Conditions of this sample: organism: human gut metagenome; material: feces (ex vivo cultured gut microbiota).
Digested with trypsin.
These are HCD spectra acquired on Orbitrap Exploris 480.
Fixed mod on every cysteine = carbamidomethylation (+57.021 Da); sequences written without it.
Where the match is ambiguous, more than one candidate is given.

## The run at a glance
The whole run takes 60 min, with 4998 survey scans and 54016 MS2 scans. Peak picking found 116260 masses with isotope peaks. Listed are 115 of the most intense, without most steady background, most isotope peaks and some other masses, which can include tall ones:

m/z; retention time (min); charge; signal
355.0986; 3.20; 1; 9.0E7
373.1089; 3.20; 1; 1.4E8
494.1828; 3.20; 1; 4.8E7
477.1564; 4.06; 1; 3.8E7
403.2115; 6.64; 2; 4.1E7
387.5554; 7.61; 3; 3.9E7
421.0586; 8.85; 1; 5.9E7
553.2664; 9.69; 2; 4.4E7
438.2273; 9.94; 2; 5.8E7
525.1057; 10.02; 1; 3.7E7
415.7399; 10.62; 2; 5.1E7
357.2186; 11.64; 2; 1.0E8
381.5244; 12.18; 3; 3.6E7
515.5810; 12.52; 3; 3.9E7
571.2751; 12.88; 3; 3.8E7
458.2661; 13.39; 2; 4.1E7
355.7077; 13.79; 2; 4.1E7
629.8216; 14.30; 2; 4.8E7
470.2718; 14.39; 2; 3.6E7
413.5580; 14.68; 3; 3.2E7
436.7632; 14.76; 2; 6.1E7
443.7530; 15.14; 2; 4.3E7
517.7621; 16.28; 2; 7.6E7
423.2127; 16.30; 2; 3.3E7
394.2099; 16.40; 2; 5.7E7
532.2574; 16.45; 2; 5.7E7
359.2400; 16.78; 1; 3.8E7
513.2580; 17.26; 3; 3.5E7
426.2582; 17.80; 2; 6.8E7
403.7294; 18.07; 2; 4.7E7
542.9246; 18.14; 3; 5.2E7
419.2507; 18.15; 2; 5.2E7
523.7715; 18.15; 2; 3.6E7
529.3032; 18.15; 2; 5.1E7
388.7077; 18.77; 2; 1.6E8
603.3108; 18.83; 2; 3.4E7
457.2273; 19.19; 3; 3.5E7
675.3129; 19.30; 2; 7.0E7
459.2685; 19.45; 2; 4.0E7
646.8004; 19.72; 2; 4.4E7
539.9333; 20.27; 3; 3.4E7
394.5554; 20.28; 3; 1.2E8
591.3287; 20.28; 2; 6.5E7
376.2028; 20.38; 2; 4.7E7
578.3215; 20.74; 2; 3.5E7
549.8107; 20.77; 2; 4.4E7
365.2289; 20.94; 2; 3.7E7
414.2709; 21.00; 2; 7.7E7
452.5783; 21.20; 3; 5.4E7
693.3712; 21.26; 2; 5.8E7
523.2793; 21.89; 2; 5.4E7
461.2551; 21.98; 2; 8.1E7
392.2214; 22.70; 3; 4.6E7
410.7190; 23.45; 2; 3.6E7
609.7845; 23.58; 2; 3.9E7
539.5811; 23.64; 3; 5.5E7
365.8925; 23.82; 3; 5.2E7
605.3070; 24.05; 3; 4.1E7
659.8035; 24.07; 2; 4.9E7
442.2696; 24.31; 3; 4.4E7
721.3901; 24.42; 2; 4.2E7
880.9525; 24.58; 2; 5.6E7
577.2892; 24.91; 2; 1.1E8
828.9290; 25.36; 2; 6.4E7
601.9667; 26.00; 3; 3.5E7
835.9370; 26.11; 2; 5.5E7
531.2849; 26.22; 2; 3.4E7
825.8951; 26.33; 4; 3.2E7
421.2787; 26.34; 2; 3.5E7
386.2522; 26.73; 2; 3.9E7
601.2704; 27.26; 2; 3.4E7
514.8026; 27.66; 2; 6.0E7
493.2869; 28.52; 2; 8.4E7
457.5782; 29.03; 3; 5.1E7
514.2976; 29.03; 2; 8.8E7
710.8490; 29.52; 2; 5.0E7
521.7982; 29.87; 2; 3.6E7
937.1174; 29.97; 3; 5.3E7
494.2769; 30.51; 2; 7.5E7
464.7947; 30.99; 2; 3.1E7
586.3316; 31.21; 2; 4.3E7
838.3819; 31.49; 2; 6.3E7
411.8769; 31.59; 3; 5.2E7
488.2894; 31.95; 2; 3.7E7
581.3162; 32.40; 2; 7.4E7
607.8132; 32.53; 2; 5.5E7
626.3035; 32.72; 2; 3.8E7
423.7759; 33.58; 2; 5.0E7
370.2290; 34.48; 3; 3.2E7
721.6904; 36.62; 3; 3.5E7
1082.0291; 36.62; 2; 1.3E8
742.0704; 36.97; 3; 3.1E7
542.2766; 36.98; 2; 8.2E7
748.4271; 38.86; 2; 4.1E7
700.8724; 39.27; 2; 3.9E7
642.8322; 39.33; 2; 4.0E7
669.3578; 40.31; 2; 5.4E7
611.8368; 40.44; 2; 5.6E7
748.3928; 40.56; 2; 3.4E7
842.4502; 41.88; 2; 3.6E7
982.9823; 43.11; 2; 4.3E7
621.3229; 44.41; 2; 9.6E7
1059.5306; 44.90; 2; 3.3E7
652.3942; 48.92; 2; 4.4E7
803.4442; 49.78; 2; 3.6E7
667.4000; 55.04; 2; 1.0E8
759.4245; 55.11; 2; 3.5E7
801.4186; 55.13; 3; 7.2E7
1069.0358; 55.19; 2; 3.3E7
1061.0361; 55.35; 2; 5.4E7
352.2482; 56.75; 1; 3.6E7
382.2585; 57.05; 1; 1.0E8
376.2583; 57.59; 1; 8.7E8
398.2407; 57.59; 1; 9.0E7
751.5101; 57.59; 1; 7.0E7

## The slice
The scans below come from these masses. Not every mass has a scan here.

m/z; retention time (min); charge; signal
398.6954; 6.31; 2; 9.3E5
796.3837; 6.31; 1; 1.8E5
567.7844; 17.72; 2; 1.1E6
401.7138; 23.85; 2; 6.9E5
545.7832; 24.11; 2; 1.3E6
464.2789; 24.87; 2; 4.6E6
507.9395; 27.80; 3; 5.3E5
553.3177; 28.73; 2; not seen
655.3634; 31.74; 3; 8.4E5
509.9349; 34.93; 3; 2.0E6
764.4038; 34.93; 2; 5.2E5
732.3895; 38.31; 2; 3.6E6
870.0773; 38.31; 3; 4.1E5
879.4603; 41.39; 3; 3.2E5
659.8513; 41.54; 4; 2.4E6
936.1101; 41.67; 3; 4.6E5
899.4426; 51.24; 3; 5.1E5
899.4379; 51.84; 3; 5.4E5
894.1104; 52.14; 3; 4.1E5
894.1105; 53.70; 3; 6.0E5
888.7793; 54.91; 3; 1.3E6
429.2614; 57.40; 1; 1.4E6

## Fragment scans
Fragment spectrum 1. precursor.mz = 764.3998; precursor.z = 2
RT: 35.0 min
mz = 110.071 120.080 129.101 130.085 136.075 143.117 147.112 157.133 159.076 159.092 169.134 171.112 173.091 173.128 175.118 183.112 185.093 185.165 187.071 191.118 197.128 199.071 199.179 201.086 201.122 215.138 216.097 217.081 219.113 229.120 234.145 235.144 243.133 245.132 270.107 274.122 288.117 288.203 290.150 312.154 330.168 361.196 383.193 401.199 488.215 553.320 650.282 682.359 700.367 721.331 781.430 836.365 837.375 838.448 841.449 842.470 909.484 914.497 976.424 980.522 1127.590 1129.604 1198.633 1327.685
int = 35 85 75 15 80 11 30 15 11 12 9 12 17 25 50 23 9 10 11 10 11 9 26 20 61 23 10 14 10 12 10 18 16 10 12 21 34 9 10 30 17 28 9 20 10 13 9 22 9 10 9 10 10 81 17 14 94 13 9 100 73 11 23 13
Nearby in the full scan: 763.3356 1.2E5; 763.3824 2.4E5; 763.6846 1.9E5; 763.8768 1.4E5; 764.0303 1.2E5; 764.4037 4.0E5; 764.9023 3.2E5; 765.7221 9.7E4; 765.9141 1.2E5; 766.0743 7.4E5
Peak labels:
y1 +R	175.118
y2 +L	288.203
y4 +QH	553.320
y5 +E	682.359
y6 +V	781.430
y7 +G	838.448
y8 +A	909.484
y9 +A	980.522
y10 +F	1127.590
y11 +A	1198.633
y12 +E	1327.685
b2 +LS	201.122
b3 +E	330.168
b4 +A	401.199
b2-H2O	183.112
b3-H2O	312.154
b4-H2O	383.193
a2	173.128
internal EA-CO	173.091
internal AF-CO	191.118
internal SE-H2O	199.071
internal EA	201.086
internal SE	217.081
internal AF	219.113
internal SEA-H2O	270.107
internal SEA	288.117
internal AFA	290.150
imm. H	110.071
imm. F	120.080
Proposed sequence: LSEAFAAGVEQHLR (0.99)

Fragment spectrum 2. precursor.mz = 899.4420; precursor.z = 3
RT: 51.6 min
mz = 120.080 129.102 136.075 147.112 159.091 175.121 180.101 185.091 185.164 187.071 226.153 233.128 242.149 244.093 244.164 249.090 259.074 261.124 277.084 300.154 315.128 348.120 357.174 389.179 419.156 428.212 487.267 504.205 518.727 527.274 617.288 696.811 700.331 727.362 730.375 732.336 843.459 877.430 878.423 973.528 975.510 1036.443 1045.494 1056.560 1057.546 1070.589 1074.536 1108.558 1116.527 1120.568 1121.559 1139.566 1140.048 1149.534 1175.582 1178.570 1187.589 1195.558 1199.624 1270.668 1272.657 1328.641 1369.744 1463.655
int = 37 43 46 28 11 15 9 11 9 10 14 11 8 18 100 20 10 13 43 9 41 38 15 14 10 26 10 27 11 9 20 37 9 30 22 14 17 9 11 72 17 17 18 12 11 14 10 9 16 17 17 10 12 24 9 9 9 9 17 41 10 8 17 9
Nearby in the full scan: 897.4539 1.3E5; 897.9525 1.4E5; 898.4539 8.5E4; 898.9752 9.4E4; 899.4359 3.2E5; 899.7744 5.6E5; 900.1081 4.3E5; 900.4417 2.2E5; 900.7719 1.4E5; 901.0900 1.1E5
Peak labels:
y1 +K	147.112
y2 +P	244.164
y8	973.528
y8^2	487.267
y9 +M(+15.99)	1120.568
y20^2	1139.566
b2 +M(+15.99)E	277.084
b3 +A	348.120
b4 +A	419.156
b10	1036.443
b10^2	518.727
b11 +I	1149.534
b13^2 +QD	696.811
b14 +A	1463.655
b14^2	732.336
y1-H2O	129.102
y2-H2O	226.153
y9-CH4SO	1056.560
b2-H2O	259.074
a2	249.090
internal AD	187.071
internal LM(+15.99)-CO	233.128
internal IQ	242.149
internal QD	244.093
internal LM(+15.99)	261.124
internal DAL	300.154
internal QDA	315.128
internal IQD	357.174
internal PYQ	389.179
internal AIQD	428.212
internal PYQD	504.205
internal PYQDL	617.288
internal PYQDLL	730.375
imm. F	120.080
imm. Y	136.075
Proposed sequence: M(+15.99)EAAGADRFAIQDALM(+15.99)PYQDLLPK (0.90)

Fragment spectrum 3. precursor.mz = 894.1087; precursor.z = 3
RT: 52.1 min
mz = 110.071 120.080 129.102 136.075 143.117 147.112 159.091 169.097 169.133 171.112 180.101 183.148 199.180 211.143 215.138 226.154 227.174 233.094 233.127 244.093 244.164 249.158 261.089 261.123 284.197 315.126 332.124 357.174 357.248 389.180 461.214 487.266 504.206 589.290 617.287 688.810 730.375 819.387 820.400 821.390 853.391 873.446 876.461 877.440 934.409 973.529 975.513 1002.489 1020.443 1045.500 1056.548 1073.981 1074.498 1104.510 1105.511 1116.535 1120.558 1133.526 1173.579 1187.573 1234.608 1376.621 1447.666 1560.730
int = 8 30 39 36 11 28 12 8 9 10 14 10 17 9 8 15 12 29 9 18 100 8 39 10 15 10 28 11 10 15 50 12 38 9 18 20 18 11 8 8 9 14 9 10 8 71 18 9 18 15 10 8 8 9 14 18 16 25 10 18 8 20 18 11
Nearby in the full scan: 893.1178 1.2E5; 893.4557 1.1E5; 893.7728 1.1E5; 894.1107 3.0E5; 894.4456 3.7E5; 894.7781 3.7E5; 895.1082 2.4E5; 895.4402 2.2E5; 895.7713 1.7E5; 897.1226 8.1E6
Relative to scan 2, this peptide measures about 16.00 Da lighter. The peaks in common include scan 2's y1, y2, y8, y8^2 and y9. Moved by the same mass, divided by the ion's charge: scan 2's b2 to 261.089, b3 to 332.124, b10 to 1020.443, b11 to 1133.526, b13^2 to 688.810.
Peak labels:
y1 +K	147.112
y2 +P	244.164
y3 +L	357.248
y7	876.461
y8 +P	973.529
y8^2	487.266
y9 +M(+15.99)	1120.558
b2 +ME	261.089
b3 +A	332.124
b10	1020.443
b11 +I	1133.526
b13 +QD	1376.621
b13^2	688.810
b14 +A	1447.666
b15 +L	1560.730
y1-H2O	129.102
y2-H2O	226.154
a2	233.094
internal LP-CO	183.148
internal LL-CO	199.180
internal LP	211.143
internal LL	227.174
internal QD	244.093
internal LM(+15.99)	261.123
internal QDA	315.126
internal IQD	357.174
internal PYQ	389.180
internal PYQD	504.206
internal PYQDL	617.287
internal PYQDLL	730.375
imm. F	120.080
imm. Y	136.075
Proposed sequence: MEAAGADRFAIQDALM(+15.99)PYQDLLPK (0.90)

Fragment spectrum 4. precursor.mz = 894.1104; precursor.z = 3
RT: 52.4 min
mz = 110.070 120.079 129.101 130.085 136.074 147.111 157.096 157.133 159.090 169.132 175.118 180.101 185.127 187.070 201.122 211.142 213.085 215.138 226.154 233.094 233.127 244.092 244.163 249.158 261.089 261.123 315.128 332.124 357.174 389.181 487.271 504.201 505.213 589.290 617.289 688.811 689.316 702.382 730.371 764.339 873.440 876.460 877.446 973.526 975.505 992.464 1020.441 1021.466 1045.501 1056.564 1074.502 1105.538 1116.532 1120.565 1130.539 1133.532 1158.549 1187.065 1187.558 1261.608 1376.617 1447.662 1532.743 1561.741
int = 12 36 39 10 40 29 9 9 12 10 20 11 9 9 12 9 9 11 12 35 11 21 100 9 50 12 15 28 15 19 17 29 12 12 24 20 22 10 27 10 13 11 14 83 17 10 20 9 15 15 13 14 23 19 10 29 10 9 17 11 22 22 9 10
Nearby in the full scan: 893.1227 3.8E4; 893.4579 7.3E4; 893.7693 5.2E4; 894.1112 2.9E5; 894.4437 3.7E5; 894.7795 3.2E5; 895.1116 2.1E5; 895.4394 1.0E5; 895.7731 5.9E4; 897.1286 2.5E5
Same precursor as scan 3 and at about the same time. Shared peaks include that scan's b13, b13^2, b14, y1, y2, y8, y8^2 and y9.
Peak labels:
y1 +K	147.111
y2 +P	244.163
y8	973.526
y8^2	487.271
y9 +M(+15.99)	1120.565
b2 +ME	261.089
b3 +A	332.124
b10	1020.441
b11 +I	1133.532
b12 +Q	1261.608
b13 +D	1376.617
b13^2	688.811
b14 +A	1447.662
y1-H2O	129.101
y1-NH3	130.085
y2-H2O	226.154
y9-CH4SO	1056.564
a2	233.094
a11	1105.538
internal AI-CO	157.133
internal AI	185.127
internal AD	187.070
internal LP	211.142
internal QD	244.092
internal LM(+15.99)	261.123
internal QDA	315.128
internal IQD	357.174
internal PYQ	389.181
internal PYQDL	617.289
internal PYQDLL	730.371
imm. F	120.079
imm. Y	136.074
b13^2 iso1	689.316
Proposed sequence: MEAAGADRFAIQDALM(+15.99)PYQDLLPK (0.90)

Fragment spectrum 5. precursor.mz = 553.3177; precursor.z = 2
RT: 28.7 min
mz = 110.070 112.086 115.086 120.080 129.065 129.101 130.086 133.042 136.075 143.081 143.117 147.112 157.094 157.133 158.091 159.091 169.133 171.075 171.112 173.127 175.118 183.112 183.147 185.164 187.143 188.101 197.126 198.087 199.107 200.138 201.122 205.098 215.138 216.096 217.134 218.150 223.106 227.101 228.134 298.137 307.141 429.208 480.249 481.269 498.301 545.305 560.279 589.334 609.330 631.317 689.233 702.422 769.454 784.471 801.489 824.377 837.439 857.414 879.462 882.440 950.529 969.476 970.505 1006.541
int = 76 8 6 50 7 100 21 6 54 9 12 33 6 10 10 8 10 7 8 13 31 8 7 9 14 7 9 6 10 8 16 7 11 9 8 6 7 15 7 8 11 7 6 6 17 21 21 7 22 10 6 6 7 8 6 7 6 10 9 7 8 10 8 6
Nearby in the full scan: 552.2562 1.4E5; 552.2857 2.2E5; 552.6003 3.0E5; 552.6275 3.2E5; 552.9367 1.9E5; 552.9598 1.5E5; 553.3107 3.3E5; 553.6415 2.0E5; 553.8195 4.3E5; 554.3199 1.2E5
Peak labels:
y1 +K	147.112
y4 +FEG	480.249
b2 +KA	200.138
y1-H2O	129.101
y1-NH3	130.086
b2-NH3	183.112
imm. F	120.080
Proposed sequence: KALELAFEGK (0.40)
Probably mixed in: KLVM(+15.99)TLVPEAPGVCK [z=3] - y2 307.141, b5 589.334, b6 702.422, b7 801.489, y8 857.414

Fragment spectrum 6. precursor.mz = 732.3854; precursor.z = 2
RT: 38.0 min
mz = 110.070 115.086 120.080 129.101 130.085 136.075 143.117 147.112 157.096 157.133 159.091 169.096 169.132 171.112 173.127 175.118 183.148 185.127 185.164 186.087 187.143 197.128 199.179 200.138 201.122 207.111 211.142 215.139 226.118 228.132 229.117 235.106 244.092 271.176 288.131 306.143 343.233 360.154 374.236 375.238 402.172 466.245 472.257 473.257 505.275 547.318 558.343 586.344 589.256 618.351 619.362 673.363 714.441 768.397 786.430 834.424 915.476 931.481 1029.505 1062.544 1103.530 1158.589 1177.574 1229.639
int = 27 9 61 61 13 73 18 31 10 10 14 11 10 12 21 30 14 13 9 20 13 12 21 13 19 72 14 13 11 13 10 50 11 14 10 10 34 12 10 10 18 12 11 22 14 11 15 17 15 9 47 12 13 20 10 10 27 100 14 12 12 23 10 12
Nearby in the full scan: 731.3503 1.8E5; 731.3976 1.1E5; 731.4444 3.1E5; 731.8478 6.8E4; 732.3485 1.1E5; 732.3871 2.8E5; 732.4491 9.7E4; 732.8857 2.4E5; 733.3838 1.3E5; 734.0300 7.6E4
Peak labels:
y1 +K	147.112
y3 +PV	343.233
y5 +GF	547.318
y8 +SAE	834.424
y9 +P	931.481
y9^2	466.245
y12 +GGL	1158.589
y13 +A	1229.639
b2 +SF	235.106
b3 +A	306.143
y1-H2O	129.101
y1-NH3	130.085
b3-H2O	288.131
b5-H2O	402.172
a2	207.111
internal AGG	186.087
internal GGL	228.132
internal PSAEGF	589.256
imm. F	120.080
Proposed sequence: SFAGGLPSAEGFPVK (0.99)

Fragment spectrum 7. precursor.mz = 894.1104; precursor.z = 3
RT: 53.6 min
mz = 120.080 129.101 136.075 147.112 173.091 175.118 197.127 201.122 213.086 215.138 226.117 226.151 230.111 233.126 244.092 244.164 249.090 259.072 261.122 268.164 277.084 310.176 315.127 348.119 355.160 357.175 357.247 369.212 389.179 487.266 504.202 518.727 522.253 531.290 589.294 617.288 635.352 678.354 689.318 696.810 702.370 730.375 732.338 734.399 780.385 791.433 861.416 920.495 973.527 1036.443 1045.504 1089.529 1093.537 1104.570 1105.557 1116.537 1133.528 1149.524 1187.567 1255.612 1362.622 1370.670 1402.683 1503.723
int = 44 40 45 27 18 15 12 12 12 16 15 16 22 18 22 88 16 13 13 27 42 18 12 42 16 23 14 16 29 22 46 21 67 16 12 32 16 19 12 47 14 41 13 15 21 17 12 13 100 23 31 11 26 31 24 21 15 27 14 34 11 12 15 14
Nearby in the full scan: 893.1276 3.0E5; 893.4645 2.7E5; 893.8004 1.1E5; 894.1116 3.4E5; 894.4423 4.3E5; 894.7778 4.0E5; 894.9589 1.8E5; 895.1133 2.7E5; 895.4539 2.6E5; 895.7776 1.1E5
The same precursor as scan 4. A modification may sit on another residue here, which would move the fragments between the two sites. Shared peaks include scan 4's y1, y2, y8 and y8^2.
Peak labels:
y1 +K	147.112
y2 +P	244.164
y3 +L	357.247
y8	973.527
y8^2	487.266
y9 +M	1104.570
y12^2 +DAL	702.370
b2 +M(+15.99)E	277.084
b3 +A	348.119
b10	1036.443
b10^2	518.727
b11 +I	1149.524
b13^2 +QD	696.810
y1-H2O	129.101
y2-H2O	226.151
b2-CH4SO	213.086
b2-H2O	259.072
b4-CH4SO	355.160
a2	249.090
internal PY-CO	233.126
internal QD	244.092
internal PY	261.122
internal QDA	315.127
internal IQD	357.175
internal PYQ	389.179
internal PYQD	504.202
internal PYQDL	617.288
internal PYQDLL	730.375
imm. F	120.080
imm. Y	136.075
Proposed sequence: M(+15.99)EAAGADRFAIQDALMPYQDLLPK (0.99)

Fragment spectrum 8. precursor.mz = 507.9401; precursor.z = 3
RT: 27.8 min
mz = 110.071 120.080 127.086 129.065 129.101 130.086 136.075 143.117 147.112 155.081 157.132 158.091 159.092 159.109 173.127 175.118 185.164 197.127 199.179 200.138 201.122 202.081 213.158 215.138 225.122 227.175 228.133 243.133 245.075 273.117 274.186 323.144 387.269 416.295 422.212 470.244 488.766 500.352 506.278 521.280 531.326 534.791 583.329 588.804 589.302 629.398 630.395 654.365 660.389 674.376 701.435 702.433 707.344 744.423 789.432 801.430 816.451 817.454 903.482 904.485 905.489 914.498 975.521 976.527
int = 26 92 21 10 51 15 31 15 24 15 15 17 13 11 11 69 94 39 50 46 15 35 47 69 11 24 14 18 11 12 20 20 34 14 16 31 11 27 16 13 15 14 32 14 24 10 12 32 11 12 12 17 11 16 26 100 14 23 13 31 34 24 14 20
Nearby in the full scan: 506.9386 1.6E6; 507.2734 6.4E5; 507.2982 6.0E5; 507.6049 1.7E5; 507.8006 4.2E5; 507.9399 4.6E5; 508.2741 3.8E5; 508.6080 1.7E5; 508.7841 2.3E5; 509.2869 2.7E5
Peak labels:
y1 +R	175.118
y2 +V	274.186
y3 +I	387.269
y4 +L	500.352
y5 +E	629.398
y6 +D	744.423
b3 +NAH	323.144
b4 +V	422.212
b5 +V	521.280
b7 +EG	707.344
a2	158.091
imm. H	110.071
Proposed sequence: NAHVVEGADELIVR (0.99)

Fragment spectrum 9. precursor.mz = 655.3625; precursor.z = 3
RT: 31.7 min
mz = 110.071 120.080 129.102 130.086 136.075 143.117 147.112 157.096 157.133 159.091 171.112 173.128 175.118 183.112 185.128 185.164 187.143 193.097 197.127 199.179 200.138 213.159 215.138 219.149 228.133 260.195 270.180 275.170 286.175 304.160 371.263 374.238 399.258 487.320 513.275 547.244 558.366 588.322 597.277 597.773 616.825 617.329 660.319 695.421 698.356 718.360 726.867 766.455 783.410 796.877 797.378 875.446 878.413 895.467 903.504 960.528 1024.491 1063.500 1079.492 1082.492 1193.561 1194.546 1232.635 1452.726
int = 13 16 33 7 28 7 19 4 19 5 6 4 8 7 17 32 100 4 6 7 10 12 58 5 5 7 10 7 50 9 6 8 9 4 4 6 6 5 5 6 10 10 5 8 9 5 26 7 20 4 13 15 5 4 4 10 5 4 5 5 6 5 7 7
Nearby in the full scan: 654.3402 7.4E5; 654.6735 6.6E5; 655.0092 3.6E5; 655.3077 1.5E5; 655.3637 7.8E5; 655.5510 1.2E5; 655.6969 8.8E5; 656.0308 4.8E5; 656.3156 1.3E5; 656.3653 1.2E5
Peak labels:
y1 +K	147.112
y2 +L	260.195
y3 +N	374.238
y4 +L	487.320
y6 +HA	695.421
y7 +A	766.455
y8 +H	903.504
y9 +G	960.528
y12 +GSQ	1232.635
y12^2	616.825
y13^2 +Y	698.356
y14 +G	1452.726
y14^2	726.867
y15^2 +I	783.410
b2 +TI	215.138
b3 +A	286.175
b4 +I	399.258
y1-H2O	129.102
y1-NH3	130.086
y14-NH3^2	718.360
b2-H2O	197.127
a2	187.143
a4	371.263
internal IG-CO	143.117
internal IA-CO	157.133
internal IG	171.112
internal IA	185.128
internal LN-CO	200.138
internal LN	228.133
imm. H	110.071
imm. Y	136.075
y12^2 iso1	617.329
Proposed sequence: TIAIIGYGSQGHAHALNLK (0.99)

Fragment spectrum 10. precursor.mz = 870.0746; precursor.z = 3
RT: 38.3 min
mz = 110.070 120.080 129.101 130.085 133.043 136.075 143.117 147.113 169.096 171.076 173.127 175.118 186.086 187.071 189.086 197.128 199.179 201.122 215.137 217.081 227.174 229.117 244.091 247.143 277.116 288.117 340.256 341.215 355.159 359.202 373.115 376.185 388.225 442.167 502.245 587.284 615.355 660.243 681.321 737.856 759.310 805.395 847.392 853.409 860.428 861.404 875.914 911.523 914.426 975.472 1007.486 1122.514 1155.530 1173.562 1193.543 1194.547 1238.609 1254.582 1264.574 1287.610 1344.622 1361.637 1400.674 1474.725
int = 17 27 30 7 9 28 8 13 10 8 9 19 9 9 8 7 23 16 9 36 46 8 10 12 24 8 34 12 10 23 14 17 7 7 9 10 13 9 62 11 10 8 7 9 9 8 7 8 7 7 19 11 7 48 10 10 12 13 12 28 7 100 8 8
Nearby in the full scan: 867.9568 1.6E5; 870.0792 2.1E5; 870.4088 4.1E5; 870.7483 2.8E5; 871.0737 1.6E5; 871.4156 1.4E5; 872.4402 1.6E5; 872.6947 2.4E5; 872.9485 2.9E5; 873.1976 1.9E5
Peak labels:
y1 +R	175.118
y3 +PS	359.202
y5 +QK	615.355
y8 +YND	1007.486
y9 +D	1122.514
y10 +A	1193.543
y11 +A	1264.574
y12 +P	1361.637
y12^2	681.321
y13 +I	1474.725
y13^2	737.856
y15^2 +FE	875.914
b2 +TD	217.081
b3 +A	288.117
b7	660.243
b8 +V	759.310
b13	1344.622
a2	189.086
internal PA	169.096
internal AGG	186.086
internal DA	187.071
internal EV-CO	201.122
internal EV	229.117
internal DQ	244.091
internal VF	247.143
internal FE	277.116
internal PAAD	355.159
internal VFE	376.185
imm. F	120.080
imm. Y	136.075
y10 iso1	1194.547
Proposed sequence: TDAGGEEVVFEIPAADYNDQKPSR (0.99)
Probably mixed in: ILLINPTDSDAVGNAVK [z=2] - y1 147.113, b2 227.174, b3 340.256, y10 975.472, y12 1173.562, y13 1287.610

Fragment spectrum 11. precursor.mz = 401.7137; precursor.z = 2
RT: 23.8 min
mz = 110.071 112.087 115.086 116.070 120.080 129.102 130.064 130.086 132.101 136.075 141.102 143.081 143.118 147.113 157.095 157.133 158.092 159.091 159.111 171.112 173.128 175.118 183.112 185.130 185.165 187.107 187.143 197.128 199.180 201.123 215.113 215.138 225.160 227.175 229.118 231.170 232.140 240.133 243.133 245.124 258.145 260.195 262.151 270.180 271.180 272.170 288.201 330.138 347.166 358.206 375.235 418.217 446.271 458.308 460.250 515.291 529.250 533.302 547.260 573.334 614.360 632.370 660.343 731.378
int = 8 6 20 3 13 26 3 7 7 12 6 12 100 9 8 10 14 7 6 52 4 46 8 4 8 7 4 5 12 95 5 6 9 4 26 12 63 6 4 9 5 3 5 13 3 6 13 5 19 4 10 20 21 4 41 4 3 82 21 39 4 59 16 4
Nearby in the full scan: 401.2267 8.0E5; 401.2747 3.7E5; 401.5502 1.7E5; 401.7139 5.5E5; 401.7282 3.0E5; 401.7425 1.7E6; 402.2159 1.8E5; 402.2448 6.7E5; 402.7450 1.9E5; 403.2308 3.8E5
Peak labels:
y1 +R	175.118
y3 +GW	418.217
y4 +E	547.260
y5 +L	660.343
y6 +A	731.378
b2 +AA	143.081
y1-NH3	158.092
y4-H2O	529.250
a2	115.086
imm. R-NH3	112.087
imm. W	159.091
Proposed sequence: AALEGWR (0.98)

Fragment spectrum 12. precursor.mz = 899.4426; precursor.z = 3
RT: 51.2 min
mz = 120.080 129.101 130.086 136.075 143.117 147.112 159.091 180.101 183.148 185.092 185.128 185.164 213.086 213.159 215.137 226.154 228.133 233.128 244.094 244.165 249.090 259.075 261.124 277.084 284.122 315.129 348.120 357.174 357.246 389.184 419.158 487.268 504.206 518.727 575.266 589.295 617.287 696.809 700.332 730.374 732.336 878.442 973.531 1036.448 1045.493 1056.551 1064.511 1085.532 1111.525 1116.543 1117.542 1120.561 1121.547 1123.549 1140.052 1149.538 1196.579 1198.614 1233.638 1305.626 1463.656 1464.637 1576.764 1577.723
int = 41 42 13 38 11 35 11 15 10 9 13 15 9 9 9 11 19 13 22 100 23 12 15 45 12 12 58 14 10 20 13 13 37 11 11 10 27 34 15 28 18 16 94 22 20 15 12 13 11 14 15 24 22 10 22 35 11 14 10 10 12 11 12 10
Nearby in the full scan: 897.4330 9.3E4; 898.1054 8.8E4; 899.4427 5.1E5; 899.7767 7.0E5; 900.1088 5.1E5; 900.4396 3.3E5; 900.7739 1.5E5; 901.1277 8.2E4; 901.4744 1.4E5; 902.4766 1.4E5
The same precursor as scan 2 and at about the same time. Recurring here: that scan's b13^2, b14, b14^2, y1, y2, y8, y8^2 and y9.
Peak labels:
y1 +K	147.112
y2 +P	244.165
y3 +L	357.246
y8	973.531
y8^2	487.268
y9 +M(+15.99)	1120.561
y10 +L	1233.638
b2 +M(+15.99)E	277.084
b3 +A	348.120
b4 +A	419.158
b10	1036.448
b10^2	518.727
b11 +I	1149.538
b11^2	575.266
b13^2 +QD	696.809
b14 +A	1463.656
b14^2	732.336
y1-H2O	129.101
y1-NH3	130.086
y2-H2O	226.154
b2-CH4SO	213.086
b2-H2O	259.075
b3-CH4SO	284.122
b11-CH4SO	1085.532
a2	249.090
internal AI	185.128
internal QD	244.094
internal LM(+15.99)	261.124
internal QDA	315.129
internal IQD	357.174
internal PYQD	504.206
internal PYQDL	617.287
internal PYQDLL	730.374
imm. F	120.080
imm. Y	136.075
Proposed sequence: M(+15.99)EAAGADRFAIQDALM(+15.99)PYQDLLPK (0.99)

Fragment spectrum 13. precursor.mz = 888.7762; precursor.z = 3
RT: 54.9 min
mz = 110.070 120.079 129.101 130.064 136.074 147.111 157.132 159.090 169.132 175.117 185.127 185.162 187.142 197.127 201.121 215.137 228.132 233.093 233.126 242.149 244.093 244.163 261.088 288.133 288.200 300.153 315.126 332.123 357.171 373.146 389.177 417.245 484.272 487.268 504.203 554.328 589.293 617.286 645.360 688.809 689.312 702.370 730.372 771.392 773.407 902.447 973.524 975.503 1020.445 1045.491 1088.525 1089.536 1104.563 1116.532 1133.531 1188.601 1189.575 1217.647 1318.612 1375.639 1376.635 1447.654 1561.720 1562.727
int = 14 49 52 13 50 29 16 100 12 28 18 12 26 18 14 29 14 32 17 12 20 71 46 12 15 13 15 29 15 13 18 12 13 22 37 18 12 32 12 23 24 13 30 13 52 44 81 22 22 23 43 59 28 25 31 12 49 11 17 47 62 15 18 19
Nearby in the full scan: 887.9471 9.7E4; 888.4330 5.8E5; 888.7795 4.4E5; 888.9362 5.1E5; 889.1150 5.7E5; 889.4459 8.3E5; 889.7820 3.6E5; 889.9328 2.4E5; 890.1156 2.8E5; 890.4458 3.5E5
Against scan 3, this peptide measures about 16.00 Da lighter. Recurring here: scan 3's b10, b11, b13^2, b14, y1, y2, y8 and y8^2. Moved by the same mass: scan 3's y9 to 1104.563.
Peak labels:
y1 +K	147.111
y2 +P	244.163
y8	973.524
y8^2	487.268
y9 +M	1104.563
y10 +L	1217.647
b2 +ME	261.088
b3 +A	332.123
b10	1020.445
b11 +I	1133.531
b13^2 +QD	688.809
b14 +A	1447.654
y1-H2O	129.101
a2	233.093
internal GAD	244.093
internal DAL	300.153
internal QDA	315.126
internal IQD	357.171
internal PYQ	389.177
internal PYQD	504.203
internal PYQDL	617.286
internal PYQDLL	730.372
imm. F	120.079
imm. Y	136.074
b13^2 iso1	689.312
Proposed sequence: MEAAGADRFAIQDALMPYQDLLPK (0.90)

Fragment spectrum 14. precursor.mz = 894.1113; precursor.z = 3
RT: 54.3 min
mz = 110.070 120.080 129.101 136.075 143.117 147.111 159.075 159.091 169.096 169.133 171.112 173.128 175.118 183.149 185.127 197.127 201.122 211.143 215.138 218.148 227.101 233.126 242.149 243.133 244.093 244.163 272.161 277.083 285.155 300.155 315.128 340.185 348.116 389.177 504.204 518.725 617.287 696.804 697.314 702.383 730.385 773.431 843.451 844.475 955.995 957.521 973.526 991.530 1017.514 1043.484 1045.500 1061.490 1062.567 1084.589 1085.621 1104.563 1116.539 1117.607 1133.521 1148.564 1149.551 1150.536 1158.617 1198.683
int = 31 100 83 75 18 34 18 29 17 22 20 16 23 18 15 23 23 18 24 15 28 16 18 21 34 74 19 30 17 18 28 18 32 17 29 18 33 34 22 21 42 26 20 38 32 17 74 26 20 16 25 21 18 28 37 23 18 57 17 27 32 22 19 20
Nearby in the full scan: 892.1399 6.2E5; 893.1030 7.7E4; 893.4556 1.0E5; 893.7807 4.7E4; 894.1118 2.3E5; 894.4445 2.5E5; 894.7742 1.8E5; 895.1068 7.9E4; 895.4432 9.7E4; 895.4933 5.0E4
The same precursor as scan 4, but 2 min later. A modification may sit on another residue here, which would move the fragments between the two sites. Recurring here: scan 4's y1, y2 and y8.
Peak labels:
y1 +K	147.111
y2 +P	244.163
y8	973.526
y9 +M	1104.563
b2 +M(+15.99)E	277.083
b3 +A	348.116
b10^2	518.725
b13^2 +IQD	696.804
y1-H2O	129.101
internal DAL	300.155
internal QDA	315.128
internal PYQ	389.177
internal PYQD	504.204
internal PYQDL	617.287
imm. F	120.080
imm. Y	136.075
Proposed sequence: M(+15.99)EAAGADRFAIQDALMPYQDLLPK (0.90)

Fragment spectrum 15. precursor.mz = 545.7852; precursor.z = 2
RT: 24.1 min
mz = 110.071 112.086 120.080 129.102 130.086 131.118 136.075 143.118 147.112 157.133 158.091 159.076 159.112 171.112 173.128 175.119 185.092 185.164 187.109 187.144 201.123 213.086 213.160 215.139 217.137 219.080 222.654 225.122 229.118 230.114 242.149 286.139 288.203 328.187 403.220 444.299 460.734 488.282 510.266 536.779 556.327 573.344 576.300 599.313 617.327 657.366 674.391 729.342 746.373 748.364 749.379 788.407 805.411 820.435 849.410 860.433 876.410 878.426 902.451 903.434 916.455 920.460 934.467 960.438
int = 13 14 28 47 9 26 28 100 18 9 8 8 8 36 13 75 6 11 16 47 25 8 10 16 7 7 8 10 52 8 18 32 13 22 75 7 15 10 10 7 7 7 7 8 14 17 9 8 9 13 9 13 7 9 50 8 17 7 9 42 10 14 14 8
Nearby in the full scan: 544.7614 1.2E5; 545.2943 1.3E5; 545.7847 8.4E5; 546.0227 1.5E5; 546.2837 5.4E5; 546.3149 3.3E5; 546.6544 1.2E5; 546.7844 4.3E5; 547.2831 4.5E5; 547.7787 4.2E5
Peak labels:
y1 +R	175.119
y2 +L	288.203
y4 +AE	488.282
y5 +E	617.327
y6 +M	748.364
y7 +T	849.410
b2 +LQ	242.149
y1-NH3	158.091
y5-H2O	599.313
y8-NH3	960.438
b2-NH3	225.122
precursor-H2O^2	536.779
imm. R-NH3	112.086
Proposed sequence: LQTMEAELR (0.90)

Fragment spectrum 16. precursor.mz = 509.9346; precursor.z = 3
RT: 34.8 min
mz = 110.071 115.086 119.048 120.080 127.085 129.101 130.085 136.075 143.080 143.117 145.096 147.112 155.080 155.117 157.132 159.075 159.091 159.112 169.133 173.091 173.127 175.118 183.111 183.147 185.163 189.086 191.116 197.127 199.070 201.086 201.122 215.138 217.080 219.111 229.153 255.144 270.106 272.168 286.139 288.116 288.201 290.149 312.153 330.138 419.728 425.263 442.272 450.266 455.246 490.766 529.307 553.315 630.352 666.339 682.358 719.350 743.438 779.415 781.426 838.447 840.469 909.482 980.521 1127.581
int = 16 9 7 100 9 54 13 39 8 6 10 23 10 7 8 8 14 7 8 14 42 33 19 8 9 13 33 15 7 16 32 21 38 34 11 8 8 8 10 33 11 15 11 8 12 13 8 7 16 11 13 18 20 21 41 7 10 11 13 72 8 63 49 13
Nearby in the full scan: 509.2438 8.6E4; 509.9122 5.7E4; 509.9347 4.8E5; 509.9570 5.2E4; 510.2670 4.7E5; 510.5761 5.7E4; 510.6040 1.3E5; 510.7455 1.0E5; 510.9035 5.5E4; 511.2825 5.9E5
Same neutral mass as scan 1, in a different charge state and at about the same time. Shared peaks include that scan's y2, y4, y5, y6, y7, y8, y9 and y10.
Peak labels:
y1 +R	175.118
y2 +L	288.201
y3 +H	425.263
y4 +Q	553.315
y5 +E	682.358
y6 +V	781.426
y7 +G	838.447
y7^2	419.728
y8 +A	909.482
y8^2	455.246
y9 +A	980.521
y9^2	490.766
y10 +F	1127.581
b2 +LS	201.122
b2-H2O	183.111
b3-H2O	312.153
a2	173.127
internal AA-CO	115.086
internal AA	143.080
internal EA-CO	173.091
internal SE-CO	189.086
internal AF-CO	191.116
internal SE-H2O	199.070
internal EA	201.086
internal SE	217.080
internal AF	219.111
internal SEA-H2O	270.106
internal GVE	286.139
internal SEA	288.116
internal AFA	290.149
imm. H	110.071
imm. F	120.080
Proposed sequence: LSEAFAAGVEQHLR (0.99)

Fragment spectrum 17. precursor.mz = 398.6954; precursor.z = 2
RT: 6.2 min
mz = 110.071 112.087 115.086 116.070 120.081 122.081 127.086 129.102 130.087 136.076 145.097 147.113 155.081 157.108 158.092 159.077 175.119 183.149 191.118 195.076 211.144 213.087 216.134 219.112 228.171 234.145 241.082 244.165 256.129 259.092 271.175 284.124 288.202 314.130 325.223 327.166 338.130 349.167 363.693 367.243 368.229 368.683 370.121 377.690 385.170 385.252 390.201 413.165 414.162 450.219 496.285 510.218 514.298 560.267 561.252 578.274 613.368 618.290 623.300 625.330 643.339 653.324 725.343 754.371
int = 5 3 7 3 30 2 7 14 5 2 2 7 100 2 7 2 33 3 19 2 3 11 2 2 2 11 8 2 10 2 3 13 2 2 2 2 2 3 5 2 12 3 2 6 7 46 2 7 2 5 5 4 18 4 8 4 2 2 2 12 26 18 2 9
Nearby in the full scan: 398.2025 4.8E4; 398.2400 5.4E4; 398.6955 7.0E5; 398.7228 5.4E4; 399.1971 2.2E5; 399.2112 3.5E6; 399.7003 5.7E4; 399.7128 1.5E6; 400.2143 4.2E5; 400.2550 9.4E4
Peak labels:
y1 +K	147.113
y2 +S	234.145
y3 +D	349.167
y4 +T	450.219
y5 +Q	578.274
y6 +F	725.343
b2 +AF	219.112
y1-H2O	129.102
y1-NH3	130.087
y2-H2O	216.134
y5-H2O	560.267
y5-NH3	561.252
a2	191.118
imm. F	120.081
Proposed sequence: AFQTDSK (0.95)

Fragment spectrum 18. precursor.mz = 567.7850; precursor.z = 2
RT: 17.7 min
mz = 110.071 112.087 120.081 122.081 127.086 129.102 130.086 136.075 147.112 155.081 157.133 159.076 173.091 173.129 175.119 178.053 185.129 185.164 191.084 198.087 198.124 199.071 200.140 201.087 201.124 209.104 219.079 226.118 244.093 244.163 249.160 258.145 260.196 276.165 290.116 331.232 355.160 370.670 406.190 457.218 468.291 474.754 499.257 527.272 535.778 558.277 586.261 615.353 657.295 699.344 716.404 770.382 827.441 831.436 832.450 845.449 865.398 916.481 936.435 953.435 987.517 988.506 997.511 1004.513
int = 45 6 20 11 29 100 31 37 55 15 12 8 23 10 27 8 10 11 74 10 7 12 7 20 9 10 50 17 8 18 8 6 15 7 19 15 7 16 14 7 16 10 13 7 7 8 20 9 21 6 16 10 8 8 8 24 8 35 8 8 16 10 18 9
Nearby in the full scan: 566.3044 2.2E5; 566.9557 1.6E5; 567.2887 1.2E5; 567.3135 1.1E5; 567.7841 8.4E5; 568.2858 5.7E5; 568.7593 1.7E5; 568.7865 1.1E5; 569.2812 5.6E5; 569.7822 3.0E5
Peak labels: no assignments
Proposed sequence: no reliable match

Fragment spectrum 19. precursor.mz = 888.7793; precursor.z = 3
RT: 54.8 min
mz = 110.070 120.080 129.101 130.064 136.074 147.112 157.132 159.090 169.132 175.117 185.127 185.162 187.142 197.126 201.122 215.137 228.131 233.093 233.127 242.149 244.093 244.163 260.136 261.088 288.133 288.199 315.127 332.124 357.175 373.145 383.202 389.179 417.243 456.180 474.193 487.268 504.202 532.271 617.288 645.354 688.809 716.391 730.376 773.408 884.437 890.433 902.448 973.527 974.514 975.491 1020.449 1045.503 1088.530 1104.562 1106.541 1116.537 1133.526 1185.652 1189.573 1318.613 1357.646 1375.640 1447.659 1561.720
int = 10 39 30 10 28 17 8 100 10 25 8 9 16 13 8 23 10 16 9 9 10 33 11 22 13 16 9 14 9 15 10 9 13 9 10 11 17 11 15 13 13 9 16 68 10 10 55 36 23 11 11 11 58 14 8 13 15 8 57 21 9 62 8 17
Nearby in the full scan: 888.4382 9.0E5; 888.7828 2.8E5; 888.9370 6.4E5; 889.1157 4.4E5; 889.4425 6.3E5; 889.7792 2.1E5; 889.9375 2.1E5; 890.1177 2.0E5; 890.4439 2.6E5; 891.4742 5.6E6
Same precursor as scan 13 and at about the same time. Shared peaks include that scan's b11, b13^2, b14, y1, y2, y8, y8^2 and y9.
Peak labels:
y1 +K	147.112
y2 +P	244.163
y8	973.527
y8^2	487.268
y9 +M	1104.562
b2 +ME	261.088
b3 +A	332.124
b10	1020.449
b11 +I	1133.526
b13^2 +QD	688.809
b14 +A	1447.659
y1-H2O	129.101
a2	233.093
internal GAD	244.093
internal QDA	315.127
internal IQD	357.175
internal PYQ	389.179
internal PYQD	504.202
internal PYQDL	617.288
imm. F	120.080
imm. Y	136.074
Proposed sequence: MEAAGADRFAIQDALMPYQDLLPK (0.90)

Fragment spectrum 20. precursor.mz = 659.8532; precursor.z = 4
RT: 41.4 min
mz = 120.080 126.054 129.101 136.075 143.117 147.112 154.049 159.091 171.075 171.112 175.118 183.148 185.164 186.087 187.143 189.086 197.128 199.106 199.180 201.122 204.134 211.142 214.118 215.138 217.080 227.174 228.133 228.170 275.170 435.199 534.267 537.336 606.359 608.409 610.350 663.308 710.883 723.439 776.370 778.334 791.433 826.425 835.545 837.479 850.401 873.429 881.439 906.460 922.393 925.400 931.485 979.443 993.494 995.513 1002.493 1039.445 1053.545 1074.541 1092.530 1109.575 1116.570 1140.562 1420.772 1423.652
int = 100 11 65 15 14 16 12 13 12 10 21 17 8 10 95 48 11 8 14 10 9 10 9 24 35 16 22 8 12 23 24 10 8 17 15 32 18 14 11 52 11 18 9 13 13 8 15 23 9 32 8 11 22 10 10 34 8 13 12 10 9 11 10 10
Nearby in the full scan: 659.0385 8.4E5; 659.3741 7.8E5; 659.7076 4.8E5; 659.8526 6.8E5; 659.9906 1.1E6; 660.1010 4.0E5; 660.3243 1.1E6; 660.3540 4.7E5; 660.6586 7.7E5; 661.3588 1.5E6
Peak labels:
y1 +K	147.112
y9	1109.575
y12 +PTL	1420.772
y12^2	710.883
b2 +TI	215.138
b9	1002.493
y1-H2O	129.101
y19-H2O^2	1116.570
b2-H2O	197.128
a2	187.143
imm. Y	136.075
imm. W	159.091
Proposed sequence: TIATWKEGDTLPTLNYEKLDISK (0.60)
Probably mixed in: SEPIKGDVLNFDEVMER [z=3] - y1 175.118, b2 217.080, y3 435.199, y4 534.267, y5 663.308, y6 778.334, b8 826.425, y7 925.400, y8 1039.445, y12 1423.652

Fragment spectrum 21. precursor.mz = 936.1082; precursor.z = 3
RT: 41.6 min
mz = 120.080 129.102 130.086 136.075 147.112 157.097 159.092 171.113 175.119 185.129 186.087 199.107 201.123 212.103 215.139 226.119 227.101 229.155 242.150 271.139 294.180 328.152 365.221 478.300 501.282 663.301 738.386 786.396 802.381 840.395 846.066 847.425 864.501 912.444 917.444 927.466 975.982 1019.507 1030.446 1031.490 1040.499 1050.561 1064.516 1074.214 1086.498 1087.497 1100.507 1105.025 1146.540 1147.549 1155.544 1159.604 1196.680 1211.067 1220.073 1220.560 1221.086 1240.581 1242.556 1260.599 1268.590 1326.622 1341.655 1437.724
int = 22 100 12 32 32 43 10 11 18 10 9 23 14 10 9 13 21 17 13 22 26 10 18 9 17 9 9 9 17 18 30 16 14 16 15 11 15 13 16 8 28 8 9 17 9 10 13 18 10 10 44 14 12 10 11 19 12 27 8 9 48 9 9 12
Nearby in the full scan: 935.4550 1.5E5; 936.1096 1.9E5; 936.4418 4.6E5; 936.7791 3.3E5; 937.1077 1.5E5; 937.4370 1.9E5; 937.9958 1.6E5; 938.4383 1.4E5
Peak labels:
y1 +K	147.112
y2 +F	294.180
y3 +A	365.221
y4 +L	478.300
y8	864.501
y10 +DA	1050.561
y16^2	847.425
y18^2 +QE	975.982
y19^2 +E	1040.499
y20^2 +E	1105.025
y21^2 +T	1155.544
y22^2 +E	1220.073
y23^2 +P	1268.590
y23^3	846.066
b2 +GV	157.097
b3 +N	271.139
y1-NH3	130.086
y19-H2O^2	1031.490
y21-H2O^2	1146.540
y22-H2O^2	1211.067
a2	129.102
internal AL	185.129
internal PE-CO	199.107
internal NP	212.103
internal PE	227.101
internal PET	328.152
imm. F	120.080
Proposed sequence: GVNPETEEQETRPSSDDAPFAALAFK (0.99)

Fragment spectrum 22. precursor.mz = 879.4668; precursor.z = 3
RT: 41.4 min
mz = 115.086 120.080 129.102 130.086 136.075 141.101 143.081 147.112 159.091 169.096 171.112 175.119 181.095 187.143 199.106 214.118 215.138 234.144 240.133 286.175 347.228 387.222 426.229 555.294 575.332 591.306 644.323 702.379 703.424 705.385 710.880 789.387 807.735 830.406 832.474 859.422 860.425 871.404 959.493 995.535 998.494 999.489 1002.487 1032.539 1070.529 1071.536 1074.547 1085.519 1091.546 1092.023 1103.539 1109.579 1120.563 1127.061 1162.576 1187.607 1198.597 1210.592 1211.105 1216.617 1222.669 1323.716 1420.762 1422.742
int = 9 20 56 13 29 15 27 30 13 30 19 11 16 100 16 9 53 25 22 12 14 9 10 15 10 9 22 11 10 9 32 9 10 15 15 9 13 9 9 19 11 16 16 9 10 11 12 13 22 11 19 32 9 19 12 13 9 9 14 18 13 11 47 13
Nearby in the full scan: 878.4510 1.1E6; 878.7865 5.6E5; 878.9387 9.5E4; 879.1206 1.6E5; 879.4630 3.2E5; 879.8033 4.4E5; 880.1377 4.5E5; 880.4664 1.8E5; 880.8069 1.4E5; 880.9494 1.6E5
Peak labels:
y1 +K	147.112
y2 +S	234.144
y3 +I	347.228
y5 +LD	575.332
y6 +K	703.424
y7 +E	832.474
y8 +Y	995.535
y9 +N	1109.579
y9^2	555.294
y10 +L	1222.669
y11 +T	1323.716
y12 +P	1420.762
y12^2	710.880
y18^2	1032.539
b2 +TI	215.138
b3 +A	286.175
b4 +T	387.222
b9	1002.487
b10 +T	1103.539
b11 +L	1216.617
y1-H2O	129.102
y1-NH3	130.086
y12-NH3^2	702.379
y17-H2O^2	959.493
b10-H2O	1085.519
b11-H2O	1198.597
a2	187.143
internal PT-CO	171.112
internal PT-H2O	181.095
internal PT	199.106
imm. Y	136.075
imm. W	159.091
Proposed sequence: TIATWKEGDTLPTLNYEKLDISK (0.99)

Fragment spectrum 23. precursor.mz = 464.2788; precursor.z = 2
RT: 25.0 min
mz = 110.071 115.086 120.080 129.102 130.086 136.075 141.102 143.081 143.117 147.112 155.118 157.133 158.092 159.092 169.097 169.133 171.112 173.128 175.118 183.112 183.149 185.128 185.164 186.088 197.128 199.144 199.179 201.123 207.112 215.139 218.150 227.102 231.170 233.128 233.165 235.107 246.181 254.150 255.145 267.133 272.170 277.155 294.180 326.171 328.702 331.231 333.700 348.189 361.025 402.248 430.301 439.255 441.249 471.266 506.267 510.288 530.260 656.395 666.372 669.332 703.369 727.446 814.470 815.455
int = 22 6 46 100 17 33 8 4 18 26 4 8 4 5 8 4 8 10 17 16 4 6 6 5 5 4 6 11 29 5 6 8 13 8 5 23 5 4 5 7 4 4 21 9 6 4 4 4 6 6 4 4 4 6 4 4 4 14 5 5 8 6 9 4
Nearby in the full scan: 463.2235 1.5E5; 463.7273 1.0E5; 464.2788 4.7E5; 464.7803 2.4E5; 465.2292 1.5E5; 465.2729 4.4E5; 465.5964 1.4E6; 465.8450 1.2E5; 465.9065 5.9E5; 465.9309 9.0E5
Peak labels:
y1 +K	147.112
y2 +A	218.150
y3 +L	331.231
y4 +V	430.301
y6 +PE	656.395
y6^2	328.702
y8 +SA	814.470
b2 +LS	201.123
y1-H2O	129.102
y1-NH3	130.086
b2-H2O	183.112
b3-H2O	254.150
a2	173.128
Proposed sequence: LSAPEVLAK (0.99)

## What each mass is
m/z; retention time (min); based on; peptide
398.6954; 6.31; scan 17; AFQTDSK
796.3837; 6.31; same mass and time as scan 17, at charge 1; AFQTDSK
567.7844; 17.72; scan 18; unassigned
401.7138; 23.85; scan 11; AALEGWR
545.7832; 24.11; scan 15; LQTMEAELR
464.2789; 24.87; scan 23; LSAPEVLAK
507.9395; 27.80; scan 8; NAHVVEGADELIVR
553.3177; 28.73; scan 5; KALELAFEGK (only a guess)
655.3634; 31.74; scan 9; TIAIIGYGSQGHAHALNLK
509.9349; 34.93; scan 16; LSEAFAAGVEQHLR
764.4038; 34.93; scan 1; LSEAFAAGVEQHLR
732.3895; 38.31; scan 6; SFAGGLPSAEGFPVK
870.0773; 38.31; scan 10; TDAGGEEVVFEIPAADYNDQKPSR
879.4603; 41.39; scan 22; TIATWKEGDTLPTLNYEKLDISK
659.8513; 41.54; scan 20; TIATWKEGDTLPTLNYEKLDISK (uncertain)
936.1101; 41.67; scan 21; GVNPETEEQETRPSSDDAPFAALAFK
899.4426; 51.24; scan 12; M(+15.99)EAAGADRFAIQDALM(+15.99)PYQDLLPK
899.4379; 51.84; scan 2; M(+15.99)EAAGADRFAIQDALM(+15.99)PYQDLLPK
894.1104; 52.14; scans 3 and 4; MEAAGADRFAIQDALM(+15.99)PYQDLLPK
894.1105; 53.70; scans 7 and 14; M(+15.99)EAAGADRFAIQDALMPYQDLLPK
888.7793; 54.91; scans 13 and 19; MEAAGADRFAIQDALMPYQDLLPK
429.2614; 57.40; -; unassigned